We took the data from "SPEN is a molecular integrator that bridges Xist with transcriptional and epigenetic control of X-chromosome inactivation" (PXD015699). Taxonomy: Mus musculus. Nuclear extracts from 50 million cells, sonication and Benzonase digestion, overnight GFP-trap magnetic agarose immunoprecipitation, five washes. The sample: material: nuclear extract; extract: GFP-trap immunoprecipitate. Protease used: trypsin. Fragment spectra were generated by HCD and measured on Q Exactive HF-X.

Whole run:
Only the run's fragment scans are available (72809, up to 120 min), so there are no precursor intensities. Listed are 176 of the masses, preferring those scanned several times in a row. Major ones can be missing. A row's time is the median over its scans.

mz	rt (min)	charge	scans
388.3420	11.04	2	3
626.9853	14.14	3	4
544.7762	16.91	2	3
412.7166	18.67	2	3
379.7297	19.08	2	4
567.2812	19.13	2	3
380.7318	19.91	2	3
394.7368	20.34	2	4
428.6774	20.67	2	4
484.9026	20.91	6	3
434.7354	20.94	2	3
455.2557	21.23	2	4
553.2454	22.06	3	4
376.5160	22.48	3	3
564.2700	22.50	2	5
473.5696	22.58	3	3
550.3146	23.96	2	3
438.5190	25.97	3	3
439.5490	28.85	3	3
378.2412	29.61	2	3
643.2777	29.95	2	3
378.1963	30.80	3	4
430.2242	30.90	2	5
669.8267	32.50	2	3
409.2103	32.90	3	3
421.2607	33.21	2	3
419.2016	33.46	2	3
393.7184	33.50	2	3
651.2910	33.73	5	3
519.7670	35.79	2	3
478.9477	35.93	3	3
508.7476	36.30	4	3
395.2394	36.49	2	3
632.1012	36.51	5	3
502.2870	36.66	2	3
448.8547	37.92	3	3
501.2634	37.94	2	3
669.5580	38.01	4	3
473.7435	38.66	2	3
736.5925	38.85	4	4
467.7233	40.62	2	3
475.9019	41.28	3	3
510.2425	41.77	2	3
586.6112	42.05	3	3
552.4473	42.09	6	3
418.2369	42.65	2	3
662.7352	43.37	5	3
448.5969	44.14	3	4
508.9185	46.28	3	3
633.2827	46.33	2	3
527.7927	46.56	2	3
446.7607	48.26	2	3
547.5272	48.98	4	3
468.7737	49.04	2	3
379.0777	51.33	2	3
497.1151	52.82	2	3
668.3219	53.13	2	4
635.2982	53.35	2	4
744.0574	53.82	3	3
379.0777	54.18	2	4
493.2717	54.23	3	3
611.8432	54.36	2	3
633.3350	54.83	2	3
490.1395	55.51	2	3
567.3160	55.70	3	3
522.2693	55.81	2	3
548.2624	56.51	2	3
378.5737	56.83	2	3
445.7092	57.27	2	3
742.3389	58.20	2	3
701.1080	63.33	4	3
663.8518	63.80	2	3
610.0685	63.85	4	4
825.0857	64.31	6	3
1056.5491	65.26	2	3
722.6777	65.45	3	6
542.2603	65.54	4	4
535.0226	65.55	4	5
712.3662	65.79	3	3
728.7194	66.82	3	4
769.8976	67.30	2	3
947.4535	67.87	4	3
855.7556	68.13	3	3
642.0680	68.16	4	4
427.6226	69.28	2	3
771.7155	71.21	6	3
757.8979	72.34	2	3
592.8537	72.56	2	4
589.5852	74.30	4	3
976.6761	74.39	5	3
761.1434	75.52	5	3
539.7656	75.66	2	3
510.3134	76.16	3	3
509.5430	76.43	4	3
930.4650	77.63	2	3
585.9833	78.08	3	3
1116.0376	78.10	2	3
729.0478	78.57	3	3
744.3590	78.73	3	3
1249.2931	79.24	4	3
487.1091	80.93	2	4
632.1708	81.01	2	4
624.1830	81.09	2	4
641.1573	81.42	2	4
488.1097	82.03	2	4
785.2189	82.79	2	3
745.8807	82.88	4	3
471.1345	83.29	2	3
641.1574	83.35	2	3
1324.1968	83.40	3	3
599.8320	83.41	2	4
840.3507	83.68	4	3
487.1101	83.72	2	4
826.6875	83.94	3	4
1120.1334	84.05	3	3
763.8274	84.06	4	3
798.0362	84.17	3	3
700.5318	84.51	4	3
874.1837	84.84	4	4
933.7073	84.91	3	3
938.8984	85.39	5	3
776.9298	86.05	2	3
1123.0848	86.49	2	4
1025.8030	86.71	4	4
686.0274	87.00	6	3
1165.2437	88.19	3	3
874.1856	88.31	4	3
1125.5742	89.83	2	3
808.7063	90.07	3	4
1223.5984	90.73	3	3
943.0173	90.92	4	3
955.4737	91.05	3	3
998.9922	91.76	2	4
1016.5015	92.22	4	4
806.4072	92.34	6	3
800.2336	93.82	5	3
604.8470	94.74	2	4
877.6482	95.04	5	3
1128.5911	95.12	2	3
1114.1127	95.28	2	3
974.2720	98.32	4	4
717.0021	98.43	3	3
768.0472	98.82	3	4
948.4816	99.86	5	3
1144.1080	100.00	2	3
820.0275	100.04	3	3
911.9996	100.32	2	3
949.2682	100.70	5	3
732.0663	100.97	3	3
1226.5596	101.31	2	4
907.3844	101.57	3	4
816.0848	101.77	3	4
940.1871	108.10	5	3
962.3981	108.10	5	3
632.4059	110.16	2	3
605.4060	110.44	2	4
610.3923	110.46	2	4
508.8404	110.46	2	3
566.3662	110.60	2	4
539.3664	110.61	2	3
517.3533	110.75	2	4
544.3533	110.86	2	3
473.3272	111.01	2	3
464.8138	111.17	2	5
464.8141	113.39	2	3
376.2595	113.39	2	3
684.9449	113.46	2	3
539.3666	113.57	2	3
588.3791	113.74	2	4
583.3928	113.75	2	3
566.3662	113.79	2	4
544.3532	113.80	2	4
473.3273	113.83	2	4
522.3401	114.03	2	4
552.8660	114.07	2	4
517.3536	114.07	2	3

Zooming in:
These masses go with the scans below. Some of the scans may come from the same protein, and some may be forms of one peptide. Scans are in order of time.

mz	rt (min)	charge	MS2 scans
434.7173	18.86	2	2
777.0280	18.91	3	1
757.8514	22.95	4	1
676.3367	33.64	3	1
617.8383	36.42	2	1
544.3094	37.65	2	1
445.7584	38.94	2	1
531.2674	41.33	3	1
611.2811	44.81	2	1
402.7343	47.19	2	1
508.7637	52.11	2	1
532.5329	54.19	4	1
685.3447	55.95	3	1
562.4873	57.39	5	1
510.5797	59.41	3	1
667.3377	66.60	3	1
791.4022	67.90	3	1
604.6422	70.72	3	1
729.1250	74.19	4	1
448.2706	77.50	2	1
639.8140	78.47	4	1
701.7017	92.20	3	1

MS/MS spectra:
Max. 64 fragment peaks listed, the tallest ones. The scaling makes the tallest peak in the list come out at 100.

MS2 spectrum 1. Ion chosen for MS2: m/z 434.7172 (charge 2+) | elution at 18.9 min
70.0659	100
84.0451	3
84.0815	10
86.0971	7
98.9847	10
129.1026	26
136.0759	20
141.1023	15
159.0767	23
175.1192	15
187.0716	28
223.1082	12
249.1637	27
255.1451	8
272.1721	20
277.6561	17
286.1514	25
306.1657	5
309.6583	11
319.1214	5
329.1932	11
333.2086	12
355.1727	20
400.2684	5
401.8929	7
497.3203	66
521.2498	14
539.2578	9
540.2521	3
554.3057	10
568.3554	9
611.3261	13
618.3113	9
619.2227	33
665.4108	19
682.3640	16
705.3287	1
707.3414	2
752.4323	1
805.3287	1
Peak identities: 175.1192: y1; 272.1721: y2; 329.1932: y3; 554.3057: y6; 277.6561: y6^2; 682.3640: y7; 187.0716: b2; 255.1451: y2-NH3; 159.0767: a2; 70.0659: immonium P; 84.0451: immonium E-H2O
Potential peptides:
#1 GEQGAPGPR | 98%

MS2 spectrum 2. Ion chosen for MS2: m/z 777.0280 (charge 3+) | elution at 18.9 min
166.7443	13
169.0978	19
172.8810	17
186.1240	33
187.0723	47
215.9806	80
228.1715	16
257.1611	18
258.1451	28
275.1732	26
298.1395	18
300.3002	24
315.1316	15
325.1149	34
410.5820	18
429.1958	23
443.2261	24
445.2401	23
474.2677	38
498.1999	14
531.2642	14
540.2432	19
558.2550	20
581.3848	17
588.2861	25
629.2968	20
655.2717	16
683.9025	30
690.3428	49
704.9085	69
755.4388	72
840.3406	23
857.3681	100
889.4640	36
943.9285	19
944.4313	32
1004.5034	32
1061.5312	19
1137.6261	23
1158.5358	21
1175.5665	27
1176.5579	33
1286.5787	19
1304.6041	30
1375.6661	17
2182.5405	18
Peak identities: 275.1732: y2; 474.2677: y4; 690.3428: y6; 889.4640: y8; 445.2401: y8^2; 1004.5034: y9; 1061.5312: y10; 531.2642: y10^2; 1175.5665: y11; 588.2861: y11^2; 1304.6041: y12; 1375.6661: y13; 943.9285: y18^2; 187.0723: b2; 315.1316: b4; 443.2261: b5; 558.2550: b6; 629.2968: b7; 857.3681: b9; 429.1958: b9^2; 257.1611: y2-H2O; 258.1451: y2-NH3; 1158.5358: y11-NH3; 1286.5787: y12-H2O; 540.2432: b6-H2O; 840.3406: b9-NH3; 169.0978: int. PA; 186.1240: int. GK; 298.1395: int. PAE; 944.4313: y18^2 13C
Potential peptides:
#1 ADAGKDANNPAENGDAKTDQAQK | 99%

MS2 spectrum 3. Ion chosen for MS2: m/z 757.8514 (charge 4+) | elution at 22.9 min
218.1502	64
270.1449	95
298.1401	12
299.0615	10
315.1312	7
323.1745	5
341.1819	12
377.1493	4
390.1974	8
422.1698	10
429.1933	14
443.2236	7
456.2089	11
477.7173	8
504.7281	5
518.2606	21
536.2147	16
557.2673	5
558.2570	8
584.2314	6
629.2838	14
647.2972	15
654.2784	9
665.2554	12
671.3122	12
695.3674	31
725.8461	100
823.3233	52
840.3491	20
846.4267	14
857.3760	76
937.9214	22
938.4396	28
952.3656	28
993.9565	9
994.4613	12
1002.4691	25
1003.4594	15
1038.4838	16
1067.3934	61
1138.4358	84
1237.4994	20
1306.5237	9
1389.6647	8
Against scan 2, this peptide measures about 699.31 Da heavier. Shared peaks include that scan's b4, b5, b6, b7, b9 and b9^2. Shifted by that mass: that scan's y6 to 1389.6647 (y14 here).
Peak identities: 218.1502: y2; 390.1974: y4; 518.2606: y6; 647.2972: y7; 846.4267: y9; 1389.6647: y14; 1002.4691: y20^2; 315.1312: b4; 443.2236: b5; 558.2570: b6; 629.2838: b7; 857.3760: b9; 429.1933: b9^2; 477.7173: b10^2; 993.9565: y20-NH3^2; 840.3491: b9-NH3; 504.7281: b11-NH3^2; 654.2784: b14-H2O^2; 298.1401: int. PAE; 584.2314: int. PAENGD; 994.4613: y20-NH3^2 13C
Potential peptides:
#1 ADAGKDANNPAENGDAKTDQAQKAEGAGDAK | 90%

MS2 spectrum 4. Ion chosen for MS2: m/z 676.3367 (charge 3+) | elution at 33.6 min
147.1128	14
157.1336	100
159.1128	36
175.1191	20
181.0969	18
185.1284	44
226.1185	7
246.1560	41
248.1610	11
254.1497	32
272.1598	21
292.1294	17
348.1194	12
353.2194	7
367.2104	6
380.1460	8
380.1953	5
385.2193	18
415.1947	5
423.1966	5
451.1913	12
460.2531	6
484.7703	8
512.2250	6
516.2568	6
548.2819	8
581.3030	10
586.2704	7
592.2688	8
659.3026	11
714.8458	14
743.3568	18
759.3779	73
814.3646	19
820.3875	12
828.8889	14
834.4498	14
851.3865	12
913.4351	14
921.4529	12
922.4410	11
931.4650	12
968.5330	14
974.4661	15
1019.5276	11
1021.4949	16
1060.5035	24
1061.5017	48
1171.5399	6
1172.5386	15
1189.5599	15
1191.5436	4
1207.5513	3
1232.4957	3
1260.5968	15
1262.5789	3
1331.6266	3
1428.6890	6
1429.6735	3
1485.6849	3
Peak identities: 147.1128: y1; 248.1610: y2; 385.2193: y3; 548.2819: y4; 759.3779: y6; 380.1953: y6^2; 974.4661: y8; 1061.5017: y9; 1189.5599: y10; 1260.5968: y11; 1331.6266: y12; 1428.6890: y13; 714.8458: y13^2; 743.3568: y14^2; 828.8889: y16^2; 185.1284: b2; 272.1598: b3; 367.2104: y3-H2O; 1171.5399: y10-H2O; 1172.5386: y10-NH3; 913.4351: y18-NH3^2; 254.1497: b3-H2O; 353.2194: b4-H2O; 581.3030: b7-H2O; 157.1336: a2; 226.1185: int. QP; 512.2250: int. PNYH
Potential peptides:
#1 AISVGNGPAAQSSQPNYHTK | 99%

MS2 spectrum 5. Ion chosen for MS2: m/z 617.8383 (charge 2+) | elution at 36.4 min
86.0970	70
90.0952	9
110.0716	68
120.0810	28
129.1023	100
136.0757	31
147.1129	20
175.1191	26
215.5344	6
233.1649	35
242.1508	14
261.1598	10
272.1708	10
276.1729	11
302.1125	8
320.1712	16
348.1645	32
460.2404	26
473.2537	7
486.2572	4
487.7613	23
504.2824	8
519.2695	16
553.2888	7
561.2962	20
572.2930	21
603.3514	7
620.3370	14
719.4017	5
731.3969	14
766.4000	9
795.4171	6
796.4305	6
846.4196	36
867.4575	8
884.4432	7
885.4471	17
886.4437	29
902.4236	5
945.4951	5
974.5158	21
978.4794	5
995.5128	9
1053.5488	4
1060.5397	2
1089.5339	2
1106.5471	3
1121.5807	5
Peak identities: 147.1129: y1; 460.2404: y4; 731.3969: y7; 846.4196: y8; 974.5158: y9; 487.7613: y9^2; 1121.5807: y10; 261.1598: b2; 504.2824: b4; 129.1023: y1-H2O; 233.1649: a2; 86.0970: immonium L/I; 120.0810: immonium F
Potential peptides:
#1 IFKDLGTPSEK | 99%

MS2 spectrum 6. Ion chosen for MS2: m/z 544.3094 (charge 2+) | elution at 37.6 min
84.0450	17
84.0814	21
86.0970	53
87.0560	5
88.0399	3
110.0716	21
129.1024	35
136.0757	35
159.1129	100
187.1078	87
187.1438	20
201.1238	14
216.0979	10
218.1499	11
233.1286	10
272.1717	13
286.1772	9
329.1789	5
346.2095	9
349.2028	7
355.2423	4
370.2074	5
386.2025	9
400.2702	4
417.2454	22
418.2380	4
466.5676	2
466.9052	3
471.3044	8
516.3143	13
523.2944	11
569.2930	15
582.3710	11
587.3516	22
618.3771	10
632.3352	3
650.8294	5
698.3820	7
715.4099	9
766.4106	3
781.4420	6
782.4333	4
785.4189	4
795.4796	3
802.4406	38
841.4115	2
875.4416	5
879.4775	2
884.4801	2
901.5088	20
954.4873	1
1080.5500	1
Peak identities: 218.1499: y2; 346.2095: y3; 417.2454: y4; 516.3143: y5; 587.3516: y6; 715.4099: y7; 802.4406: y8; 901.5088: y9; 187.1078: b2; 286.1772: b3; 129.1024: y1-H2O; 201.1238: y2-NH3; 329.1789: y3-NH3; 698.3820: y7-NH3; 785.4189: y8-NH3; 884.4801: y9-NH3; 159.1129: a2; 216.0979: int. SQ; 370.2074: int. QAVA; 386.2025: int. VSQA; 84.0450: immonium Q-NH3; 84.0814: immonium K-NH3
Potential peptides:
#1 SVVSQAVAQAK | 99%

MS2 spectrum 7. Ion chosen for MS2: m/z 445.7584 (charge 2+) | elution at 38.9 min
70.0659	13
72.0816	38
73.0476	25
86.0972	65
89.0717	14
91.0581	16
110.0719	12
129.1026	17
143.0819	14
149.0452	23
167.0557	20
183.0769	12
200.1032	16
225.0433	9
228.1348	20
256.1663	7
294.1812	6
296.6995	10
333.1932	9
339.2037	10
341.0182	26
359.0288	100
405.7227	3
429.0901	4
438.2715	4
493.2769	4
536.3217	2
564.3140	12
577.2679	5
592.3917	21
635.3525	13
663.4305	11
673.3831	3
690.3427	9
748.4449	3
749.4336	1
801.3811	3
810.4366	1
Peak identities: 294.1812: y2; 493.2769: y4; 564.3140: y5; 635.3525: y6; 748.4449: y7; 143.0819: b2; 256.1663: b3; 129.1026: y1-H2O; 86.0972: immonium L/I
Potential peptides:
#1 AALAAAQFK | 99%

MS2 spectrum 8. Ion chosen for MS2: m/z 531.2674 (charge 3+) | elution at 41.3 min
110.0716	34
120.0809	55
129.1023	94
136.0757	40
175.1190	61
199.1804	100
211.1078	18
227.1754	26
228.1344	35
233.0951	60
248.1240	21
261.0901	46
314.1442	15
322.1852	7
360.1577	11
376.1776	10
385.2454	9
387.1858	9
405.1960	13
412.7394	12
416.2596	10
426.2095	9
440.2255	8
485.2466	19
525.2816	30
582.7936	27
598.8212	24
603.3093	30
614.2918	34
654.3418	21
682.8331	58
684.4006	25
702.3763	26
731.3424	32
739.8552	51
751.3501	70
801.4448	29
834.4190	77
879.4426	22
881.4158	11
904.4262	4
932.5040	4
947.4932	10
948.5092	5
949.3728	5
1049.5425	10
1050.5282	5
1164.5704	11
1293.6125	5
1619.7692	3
Peak identities: 175.1190: y1; 322.1852: y2; 485.2466: y3; 614.2918: y4; 751.3501: y5; 376.1776: y5^2; 879.4426: y6; 440.2255: y6^2; 1049.5425: y8; 525.2816: y8^2; 1164.5704: y9; 582.7936: y9^2; 1293.6125: y10; 682.8331: y11^2; 739.8552: y12^2; 228.1344: b2; 731.3424: y12-NH3^2; 211.1078: b2-NH3; 110.0716: immonium H; 120.0809: immonium F; 136.0757: immonium Y
Potential peptides:
#1 INAEDGLKHEYFR | 99%

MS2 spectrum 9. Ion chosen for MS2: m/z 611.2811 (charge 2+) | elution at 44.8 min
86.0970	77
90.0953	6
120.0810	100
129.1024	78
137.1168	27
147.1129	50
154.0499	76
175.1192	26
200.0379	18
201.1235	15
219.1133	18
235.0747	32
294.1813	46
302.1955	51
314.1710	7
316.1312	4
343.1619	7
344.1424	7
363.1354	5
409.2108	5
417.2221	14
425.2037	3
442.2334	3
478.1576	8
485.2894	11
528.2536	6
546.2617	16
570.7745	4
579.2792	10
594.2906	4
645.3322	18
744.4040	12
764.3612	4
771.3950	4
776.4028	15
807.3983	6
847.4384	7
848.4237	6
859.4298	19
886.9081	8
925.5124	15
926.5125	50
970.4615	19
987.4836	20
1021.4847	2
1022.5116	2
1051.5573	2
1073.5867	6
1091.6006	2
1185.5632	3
Peak identities: 302.1955: y2; 417.2221: y3; 546.2617: y4; 645.3322: y5; 744.4040: y6; 859.4298: y7; 987.4836: y8; 235.0747: b2; 363.1354: b3; 478.1576: b4; 137.1168: y1-H2O; 528.2536: y4-H2O; 314.1710: y5-H2O^2; 970.4615: y8-NH3; 579.2792: precursor-CH4SO^2; 343.1619: int. QDV; 344.1424: int. VED; 120.0810: immonium F
Potential peptides:
#1 SM[Oxidation]QDVVEDFK[Label:13C(6)15N(2)] | 99%

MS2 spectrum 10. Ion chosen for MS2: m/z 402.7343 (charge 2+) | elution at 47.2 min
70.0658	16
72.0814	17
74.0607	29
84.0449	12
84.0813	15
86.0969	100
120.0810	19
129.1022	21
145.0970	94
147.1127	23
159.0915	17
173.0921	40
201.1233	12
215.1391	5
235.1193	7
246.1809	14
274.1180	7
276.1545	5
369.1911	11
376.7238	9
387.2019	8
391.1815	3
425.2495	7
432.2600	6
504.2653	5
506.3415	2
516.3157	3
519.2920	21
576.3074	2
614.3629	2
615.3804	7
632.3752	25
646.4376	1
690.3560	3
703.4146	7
Peak identities: 147.1127: y1; 246.1809: y2; 432.2600: y3; 519.2920: y4; 632.3752: y5; 703.4146: y6; 173.0921: b2; 129.1022: y1-H2O; 614.3629: y5-H2O; 74.0607: a1; 145.0970: a2; 201.1233: int. LS; 274.1180: int. SW; 369.1911: int. LSW-H2O; 387.2019: int. LSW; 72.0814: immonium V; 84.0813: immonium K-NH3; 86.0969: immonium L/I; 159.0915: immonium W
Potential peptides:
#1 TALSWVK | 99%

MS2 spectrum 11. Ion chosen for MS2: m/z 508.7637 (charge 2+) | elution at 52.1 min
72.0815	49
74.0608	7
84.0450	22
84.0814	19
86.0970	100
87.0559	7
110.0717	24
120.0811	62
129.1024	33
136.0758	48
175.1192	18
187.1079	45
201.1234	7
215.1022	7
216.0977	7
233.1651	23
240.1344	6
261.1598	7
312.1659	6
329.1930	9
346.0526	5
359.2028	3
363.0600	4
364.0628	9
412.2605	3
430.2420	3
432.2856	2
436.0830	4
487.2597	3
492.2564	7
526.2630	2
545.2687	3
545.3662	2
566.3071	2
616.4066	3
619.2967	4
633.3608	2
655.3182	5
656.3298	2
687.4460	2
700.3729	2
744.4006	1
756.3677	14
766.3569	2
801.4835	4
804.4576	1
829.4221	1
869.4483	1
Peak identities: 175.1192: y1; 329.1930: y3; 492.2564: y4; 655.3182: y5; 756.3677: y6; 869.4483: y7; 261.1598: b2; 312.1659: y3-NH3; 233.1651: a2; 74.0608: immonium T; 86.0970: immonium L/I; 120.0811: immonium F; 136.0758: immonium Y
Potential peptides:
#1 FLTYYPGR | 99%

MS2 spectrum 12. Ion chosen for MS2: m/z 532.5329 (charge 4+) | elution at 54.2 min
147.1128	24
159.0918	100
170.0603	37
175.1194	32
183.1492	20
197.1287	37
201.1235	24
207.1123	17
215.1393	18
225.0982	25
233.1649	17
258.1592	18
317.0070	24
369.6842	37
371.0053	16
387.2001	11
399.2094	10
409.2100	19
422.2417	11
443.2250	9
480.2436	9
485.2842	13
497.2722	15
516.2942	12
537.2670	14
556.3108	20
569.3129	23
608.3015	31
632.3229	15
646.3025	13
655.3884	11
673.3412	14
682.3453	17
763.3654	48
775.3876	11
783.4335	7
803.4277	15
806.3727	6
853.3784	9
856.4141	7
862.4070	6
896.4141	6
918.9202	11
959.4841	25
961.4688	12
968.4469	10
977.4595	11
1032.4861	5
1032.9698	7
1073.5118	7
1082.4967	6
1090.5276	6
Peak identities: 147.1128: y1; 632.3229: y5; 763.3654: y6; 959.4841: y8; 480.2436: y8^2; 1073.5118: y9; 537.2670: y9^2; 673.3412: y12^2; 497.2722: b5
Potential peptides:
#1 TQGPILTASGKNPVMELNEK | 90%

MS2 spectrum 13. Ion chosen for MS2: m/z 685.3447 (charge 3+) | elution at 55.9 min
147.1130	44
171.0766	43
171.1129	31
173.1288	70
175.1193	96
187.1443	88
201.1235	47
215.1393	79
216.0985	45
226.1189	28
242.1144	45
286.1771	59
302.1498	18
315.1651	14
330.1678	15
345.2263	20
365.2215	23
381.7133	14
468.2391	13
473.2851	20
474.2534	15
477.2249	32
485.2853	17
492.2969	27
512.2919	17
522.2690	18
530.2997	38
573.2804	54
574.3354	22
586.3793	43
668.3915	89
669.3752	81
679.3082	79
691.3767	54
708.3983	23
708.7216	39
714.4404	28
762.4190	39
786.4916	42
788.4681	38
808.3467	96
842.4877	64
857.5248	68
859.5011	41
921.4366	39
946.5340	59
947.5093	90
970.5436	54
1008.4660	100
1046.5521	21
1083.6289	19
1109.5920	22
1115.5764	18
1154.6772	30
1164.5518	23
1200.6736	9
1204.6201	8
Peak identities: 147.1130: y1; 477.2249: y4; 679.3082: y6; 808.3467: y7; 921.4366: y8; 1008.4660: y9; 1164.5518: y11; 691.3767: b7; 762.4190: b8; 381.7133: b8^2; 947.5093: b10; 474.2534: b10^2; 1046.5521: b11; 1115.5764: b12-H2O; 216.0985: int. ASG; 330.1678: int. SIE
Potential peptides:
#1 KLSASGFAQGVSIEAMNESK | 99%

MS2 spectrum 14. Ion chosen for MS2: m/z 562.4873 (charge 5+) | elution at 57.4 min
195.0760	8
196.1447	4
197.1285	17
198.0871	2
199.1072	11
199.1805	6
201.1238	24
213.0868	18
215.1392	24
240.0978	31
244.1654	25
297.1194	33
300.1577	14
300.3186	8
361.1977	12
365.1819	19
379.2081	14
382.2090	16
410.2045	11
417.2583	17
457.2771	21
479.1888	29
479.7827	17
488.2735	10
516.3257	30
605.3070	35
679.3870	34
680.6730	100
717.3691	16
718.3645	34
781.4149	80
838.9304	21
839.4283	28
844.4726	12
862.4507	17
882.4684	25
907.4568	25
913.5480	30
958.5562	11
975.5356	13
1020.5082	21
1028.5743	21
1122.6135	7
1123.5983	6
Peak identities: 417.2583: y3; 516.3257: y4; 679.3870: y5; 781.4149: y12^2; 838.9304: y13^2; 907.4568: y14^2; 605.3070: y14^3; 1020.5082: y16^2; 680.6730: y16^3; 718.3645: y17^3; 240.0978: b2-H2O; 297.1194: b3-H2O; 410.2045: b4-H2O; 213.0868: int. DP; 300.1577: int. GLE; 479.1888: int. PEHD; 839.4283: y13^2 13C
Potential peptides:
#1 EQGLEVLPEHDPIRDQSWYVNRK | 90%

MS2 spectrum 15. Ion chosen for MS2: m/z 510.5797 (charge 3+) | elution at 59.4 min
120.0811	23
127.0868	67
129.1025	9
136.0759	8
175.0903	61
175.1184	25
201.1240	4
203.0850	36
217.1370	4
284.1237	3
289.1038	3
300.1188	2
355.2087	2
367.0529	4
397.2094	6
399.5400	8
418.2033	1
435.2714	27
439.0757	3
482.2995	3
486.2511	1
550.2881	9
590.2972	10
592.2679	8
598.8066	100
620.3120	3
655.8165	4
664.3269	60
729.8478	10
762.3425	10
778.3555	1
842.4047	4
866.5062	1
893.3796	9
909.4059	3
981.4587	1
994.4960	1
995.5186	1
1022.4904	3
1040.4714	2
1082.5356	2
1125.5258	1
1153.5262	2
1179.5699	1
Peak identities: 175.1184: y1; 435.2714: y3; 842.4047: y6; 598.8066: y9^2; 399.5400: y9^3; 664.3269: y10^2; 729.8478: y11^2; 203.0850: b2; 1082.5356: y8-NH3; 1179.5699: y9-NH3; 590.2972: y9-NH3^2; 655.8165: y10-NH3^2; 175.0903: a2; 355.2087: int. PTR; 486.2511: int. MPTR; 762.3425: int. PTRYED; 120.0811: immonium F; 136.0759: immonium Y
Potential peptides:
#1 AMMPTRYEDFLR | 99%

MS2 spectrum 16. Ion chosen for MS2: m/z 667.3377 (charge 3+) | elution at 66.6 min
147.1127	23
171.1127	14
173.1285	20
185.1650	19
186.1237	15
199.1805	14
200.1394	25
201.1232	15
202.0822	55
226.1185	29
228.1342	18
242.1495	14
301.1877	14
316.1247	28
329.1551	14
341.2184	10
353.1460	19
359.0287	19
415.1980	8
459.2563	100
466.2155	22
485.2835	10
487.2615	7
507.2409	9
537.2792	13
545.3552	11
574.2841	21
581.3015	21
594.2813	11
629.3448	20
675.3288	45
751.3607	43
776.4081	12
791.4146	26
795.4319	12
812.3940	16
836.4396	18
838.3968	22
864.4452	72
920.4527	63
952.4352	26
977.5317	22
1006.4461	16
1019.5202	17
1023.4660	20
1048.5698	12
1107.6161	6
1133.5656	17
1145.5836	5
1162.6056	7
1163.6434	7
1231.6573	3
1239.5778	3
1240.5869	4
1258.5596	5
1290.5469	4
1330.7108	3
Peak identities: 147.1127: y1; 459.2563: y4; 574.2841: y5; 675.3288: y6; 838.3968: y7; 952.4352: y8; 1023.4660: y9; 751.3607: b7; 864.4452: b8; 977.5317: b9; 1048.5698: b10; 1162.6056: b11; 1006.4461: y9-NH3; 1145.5836: b11-NH3
Potential peptides:
#1 KYSDISGLLANYTDPQSK | 99%
Likely also present: SNNVEMDWVLK [z=2] - 202.0822: b2; 316.1247: b3; 791.4146: y6; 920.4527: y7; 1019.5202: y8; 1133.5656: y9

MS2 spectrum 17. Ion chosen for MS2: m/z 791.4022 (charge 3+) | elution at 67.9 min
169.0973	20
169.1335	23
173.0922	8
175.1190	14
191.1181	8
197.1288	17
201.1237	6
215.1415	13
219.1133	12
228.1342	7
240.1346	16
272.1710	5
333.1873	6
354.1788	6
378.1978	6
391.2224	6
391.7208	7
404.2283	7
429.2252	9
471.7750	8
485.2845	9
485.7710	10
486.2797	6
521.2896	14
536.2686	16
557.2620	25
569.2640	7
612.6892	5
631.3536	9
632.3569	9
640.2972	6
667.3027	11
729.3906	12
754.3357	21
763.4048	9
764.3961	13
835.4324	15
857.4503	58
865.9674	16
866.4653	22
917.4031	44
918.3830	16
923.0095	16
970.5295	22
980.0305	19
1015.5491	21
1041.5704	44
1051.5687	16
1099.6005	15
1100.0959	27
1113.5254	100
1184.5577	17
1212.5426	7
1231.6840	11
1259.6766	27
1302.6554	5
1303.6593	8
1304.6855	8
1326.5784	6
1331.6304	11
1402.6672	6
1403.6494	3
Peak identities: 378.1978: y4; 536.2686: y6; 667.3027: y7; 754.3357: y8; 917.4031: y9; 1113.5254: y11; 557.2620: y11^2; 1184.5577: y12; 1331.6304: y13; 1402.6672: y14; 729.3906: b7; 857.4503: b9; 429.2252: b9^2; 970.5295: b10; 485.7710: b10^2; 1041.5704: b11; 521.2896: b11^2; 1259.6766: b13; 1231.6840: a13; 169.0973: int. AP; 169.1335: int. PV-CO; 191.1181: int. AF-CO; 197.1288: int. PV; 219.1133: int. AF
Potential peptides:
#1 LRVGSTDAGIAFAPVYSMGTSSGK | 90%

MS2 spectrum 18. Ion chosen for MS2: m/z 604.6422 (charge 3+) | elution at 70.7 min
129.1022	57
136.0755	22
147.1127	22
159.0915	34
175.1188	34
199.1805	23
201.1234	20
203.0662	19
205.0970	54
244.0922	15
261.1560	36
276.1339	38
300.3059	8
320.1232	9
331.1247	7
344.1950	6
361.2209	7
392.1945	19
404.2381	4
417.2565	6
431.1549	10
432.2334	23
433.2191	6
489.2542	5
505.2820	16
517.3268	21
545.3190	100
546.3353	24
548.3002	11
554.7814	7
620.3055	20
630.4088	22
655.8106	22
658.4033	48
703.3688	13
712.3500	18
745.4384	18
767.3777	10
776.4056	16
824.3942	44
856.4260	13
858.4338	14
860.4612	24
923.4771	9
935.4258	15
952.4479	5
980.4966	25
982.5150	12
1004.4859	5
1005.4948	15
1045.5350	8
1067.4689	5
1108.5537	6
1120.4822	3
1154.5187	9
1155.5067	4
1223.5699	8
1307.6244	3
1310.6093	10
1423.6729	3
Peak identities: 147.1127: y1; 261.1560: y2; 392.1945: y3; 505.2820: y4; 620.3055: y5; 767.3777: y6; 824.3942: y7; 952.4479: y8; 1067.4689: y9; 1154.5187: y10; 432.2334: b4; 545.3190: b5; 658.4033: b6; 745.4384: b7; 860.4612: b8; 1045.5350: b10; 1307.6244: b12; 129.1022: y1-H2O; 935.4258: y8-NH3; 404.2381: a4; 517.3268: a5; 630.4088: a6; 276.1339: int. FGA; 320.1232: int. GFD; 331.1247: int. SDQ
Potential peptides:
#1 RFGALLSDQGFDLMNK | 99%

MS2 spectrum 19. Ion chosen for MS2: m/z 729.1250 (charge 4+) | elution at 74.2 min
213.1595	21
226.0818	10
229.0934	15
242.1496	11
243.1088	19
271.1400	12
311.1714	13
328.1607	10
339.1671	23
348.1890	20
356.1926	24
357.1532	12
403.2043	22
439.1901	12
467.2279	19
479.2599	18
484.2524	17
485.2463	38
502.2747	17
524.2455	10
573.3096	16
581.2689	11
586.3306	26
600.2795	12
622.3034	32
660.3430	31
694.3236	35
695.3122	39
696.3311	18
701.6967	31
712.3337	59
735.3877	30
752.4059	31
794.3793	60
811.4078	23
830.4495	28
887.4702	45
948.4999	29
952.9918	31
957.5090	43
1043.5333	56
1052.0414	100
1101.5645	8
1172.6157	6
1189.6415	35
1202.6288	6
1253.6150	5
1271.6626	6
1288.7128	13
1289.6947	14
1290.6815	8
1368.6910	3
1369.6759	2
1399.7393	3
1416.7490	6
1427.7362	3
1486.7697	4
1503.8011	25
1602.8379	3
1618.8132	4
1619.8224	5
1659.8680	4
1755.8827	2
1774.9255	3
Peak identities: 348.1890: y3; 485.2463: y4; 622.3034: y5; 735.3877: y6; 948.4999: y8; 1189.6415: y10; 1288.7128: y11; 1503.8011: y13; 752.4059: y13^2; 830.4495: y15^2; 887.4702: y16^2; 952.9918: y17^2; 1052.0414: y19^2; 701.6967: y19^3; 243.1088: b2; 356.1926: b3; 484.2524: b4; 712.3337: b7; 811.4078: b8; 1172.6157: y10-NH3; 1399.7393: y12-NH3; 1486.7697: y13-NH3; 1043.5333: y19-NH3^2; 226.0818: b2-NH3; 339.1671: b3-NH3; 467.2279: b4-NH3; 524.2455: b5-NH3; 581.2689: b6-NH3; 694.3236: b7-H2O; 695.3122: b7-NH3; 794.3793: b8-NH3; 229.0934: int. GGN; 242.1496: int. LQ; 271.1400: int. GNV; 311.1714: int. NVP; 328.1607: int. GGNV; 357.1532: int. QGGN; 600.2795: int. PTMNGV
Potential peptides:
#1 QNLQGGNVPTMNGVSQVLQNVLHHSNK | 99%
Likely also present: LVSGVLGSALSTGSPSLSAVGNGR [z=3] - 213.1595: b2; 403.2043: y4; 502.2747: y5; 573.3096: y6; 660.3430: y7; 957.5090: y10; 1101.5645: y12

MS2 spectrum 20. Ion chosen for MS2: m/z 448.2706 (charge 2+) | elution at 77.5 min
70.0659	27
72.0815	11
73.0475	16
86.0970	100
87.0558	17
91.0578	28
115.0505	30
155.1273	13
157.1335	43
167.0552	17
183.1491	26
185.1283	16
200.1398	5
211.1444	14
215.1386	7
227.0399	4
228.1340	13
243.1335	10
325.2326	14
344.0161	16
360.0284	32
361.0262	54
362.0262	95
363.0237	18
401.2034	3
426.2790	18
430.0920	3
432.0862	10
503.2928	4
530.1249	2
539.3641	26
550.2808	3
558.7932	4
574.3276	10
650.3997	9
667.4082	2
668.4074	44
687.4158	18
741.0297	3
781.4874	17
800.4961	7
Peak identities: 155.1273: y1; 325.2326: y3; 426.2790: y4; 539.3641: y5; 668.4074: y6; 228.1340: b2; 650.3997: y6-H2O; 200.1398: a2; 401.2034: int. ELTG; 86.0970: immonium L/I; 87.0558: immonium N
Potential peptides:
#1 INELTGIK[Label:13C(6)15N(2)] | 98%

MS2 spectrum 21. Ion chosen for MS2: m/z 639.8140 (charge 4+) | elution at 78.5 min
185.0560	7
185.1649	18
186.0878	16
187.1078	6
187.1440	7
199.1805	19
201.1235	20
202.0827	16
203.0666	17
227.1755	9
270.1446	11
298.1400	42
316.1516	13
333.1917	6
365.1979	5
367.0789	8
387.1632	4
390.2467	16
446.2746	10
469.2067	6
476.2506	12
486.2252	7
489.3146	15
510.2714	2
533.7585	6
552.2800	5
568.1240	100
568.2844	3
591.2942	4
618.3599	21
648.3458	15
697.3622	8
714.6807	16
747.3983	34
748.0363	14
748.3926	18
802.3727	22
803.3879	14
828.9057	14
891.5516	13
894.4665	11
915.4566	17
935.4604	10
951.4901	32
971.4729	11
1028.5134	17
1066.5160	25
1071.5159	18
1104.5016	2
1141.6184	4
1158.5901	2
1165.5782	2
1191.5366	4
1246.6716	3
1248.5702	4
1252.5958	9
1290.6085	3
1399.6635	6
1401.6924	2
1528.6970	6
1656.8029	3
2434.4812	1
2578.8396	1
Peak identities: 390.2467: y3; 489.3146: y4; 618.3599: y5; 747.3983: y6; 894.4665: y7; 951.4901: y8; 476.2506: y8^2; 1066.5160: y9; 533.7585: y9^2; 1252.5958: y10; 1399.6635: y11; 1528.6970: y12; 1656.8029: y13; 828.9057: y13^2; 935.4604: y15^2; 1071.5159: y18^2; 714.6807: y18^3; 203.0666: b2; 316.1516: b3; 803.3879: b14^2; 365.1979: y6-H2O^2; 185.0560: b2-H2O; 298.1400: b3-H2O; 186.0878: int. NA; 187.1078: int. VS; 201.1235: int. SI; 202.0827: int. SN; 387.1632: int. SNAN; 591.2942: int. KEFW
Potential peptides:
#1 DSIVSNANVKEFWDGFEEVSKR | 99%

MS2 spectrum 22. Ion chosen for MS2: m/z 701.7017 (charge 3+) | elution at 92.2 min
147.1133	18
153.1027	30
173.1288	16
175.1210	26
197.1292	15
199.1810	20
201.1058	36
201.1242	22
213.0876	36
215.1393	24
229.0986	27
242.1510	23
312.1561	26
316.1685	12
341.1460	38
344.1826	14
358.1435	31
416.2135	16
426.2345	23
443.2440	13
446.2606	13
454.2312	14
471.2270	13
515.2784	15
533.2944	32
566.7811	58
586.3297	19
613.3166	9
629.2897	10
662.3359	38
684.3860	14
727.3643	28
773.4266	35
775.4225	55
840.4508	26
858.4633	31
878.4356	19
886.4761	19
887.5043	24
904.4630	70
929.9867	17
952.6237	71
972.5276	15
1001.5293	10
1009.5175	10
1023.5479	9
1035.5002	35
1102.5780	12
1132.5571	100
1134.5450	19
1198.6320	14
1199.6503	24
Peak identities: 147.1133: y1; 446.2606: y4; 533.2944: y5; 662.3359: y6; 775.4225: y7; 904.4630: y8; 1035.5002: y9; 1132.5571: y10; 566.7811: y10^2; 416.2135: b4; 515.2784: b5; 858.4633: b8; 1199.6503: b11; 727.3643: b7-H2O; 840.4508: b8-H2O; 173.1288: int. SL-CO; 201.1058: int. PM-CO; 201.1242: int. SL; 229.0986: int. PM; 242.1510: int. LQ; 344.1826: int. TEL; 358.1435: int. PME; 471.2270: int. LPME
Potential peptides:
#1 SSLQVTELLPMEIESGLEK | 99%

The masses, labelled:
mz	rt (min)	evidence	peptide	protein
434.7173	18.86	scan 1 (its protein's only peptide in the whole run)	GEQGAPGPR	Col22a1 (rests on one peptide)
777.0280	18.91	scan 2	ADAGKDANNPAENGDAKTDQAQK	Hmgn2
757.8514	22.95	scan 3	ADAGKDANNPAENGDAKTDQAQKAEGAGDAK	Hmgn2
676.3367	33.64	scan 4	AISVGNGPAAQSSQPNYHTK	Jmjd1c
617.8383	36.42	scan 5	IFKDLGTPSEK	Cdk11b
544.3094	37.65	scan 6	SVVSQAVAQAK	Jmjd1c
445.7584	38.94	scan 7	AALAAAQFK	Jmjd1c
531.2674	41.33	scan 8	INAEDGLKHEYFR	Cdk11b
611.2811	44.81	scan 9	SM[Oxidation]QDVVEDFK[Label:13C(6)15N(2)]	-
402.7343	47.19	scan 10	TALSWVK	Jmjd1c
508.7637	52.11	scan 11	FLTYYPGR	Cdk11b
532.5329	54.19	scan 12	TQGPILTASGKNPVMELNEK	Strbp
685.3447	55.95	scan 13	KLSASGFAQGVSIEAMNESK	Ino80c
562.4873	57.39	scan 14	EQGLEVLPEHDPIRDQSWYVNRK	Jmjd1c
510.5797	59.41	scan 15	AMMPTRYEDFLR	Jmjd1c
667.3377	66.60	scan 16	KYSDISGLLANYTDPQSK	Ino80c
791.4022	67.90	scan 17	LRVGSTDAGIAFAPVYSMGTSSGK	Jmjd1c
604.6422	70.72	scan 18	RFGALLSDQGFDLMNK	Cdk11b
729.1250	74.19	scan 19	QNLQGGNVPTMNGVSQVLQNVLHHSNK	Jmjd1c
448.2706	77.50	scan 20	INELTGIK[Label:13C(6)15N(2)]	Psmc2
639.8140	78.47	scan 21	DSIVSNANVKEFWDGFEEVSKR	Jmjd1c
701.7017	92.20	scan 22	SSLQVTELLPMEIESGLEK	Timmdc1

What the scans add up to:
- Scans 2 and 3: 2 peptides of Non-histone chromosomal protein HMG-17 (Hmgn2, P09602). These scans cover residues 60-90 of its 90 residues.
- Scans 4, 6, 7, 10, 14, 15, 17, 19 and 21: 9 peptides of Probable JmjC domain-containing histone demethylation protein 2C (Jmjd1c, Q69ZK6). These scans cover residues 1247-1257, 1298-1306, 1341-1360, 1633-1639, 1750-1776, 1887-1910, 2037-2058, 2082-2093 and 2222-2244 of its 2350 residues.
- Scans 5, 8, 11 and 18: 4 peptides of Cyclin-dependent kinase 11B (Cdk11b, P24788). These scans cover residues 639-649, 676-699 and 701-713 of its 784 residues.
- Scans 13 and 16: 2 peptides of INO80 complex subunit C (Ino80c, Q8BHA0). These scans cover residues 43-62 and 140-157 of its 191 residues.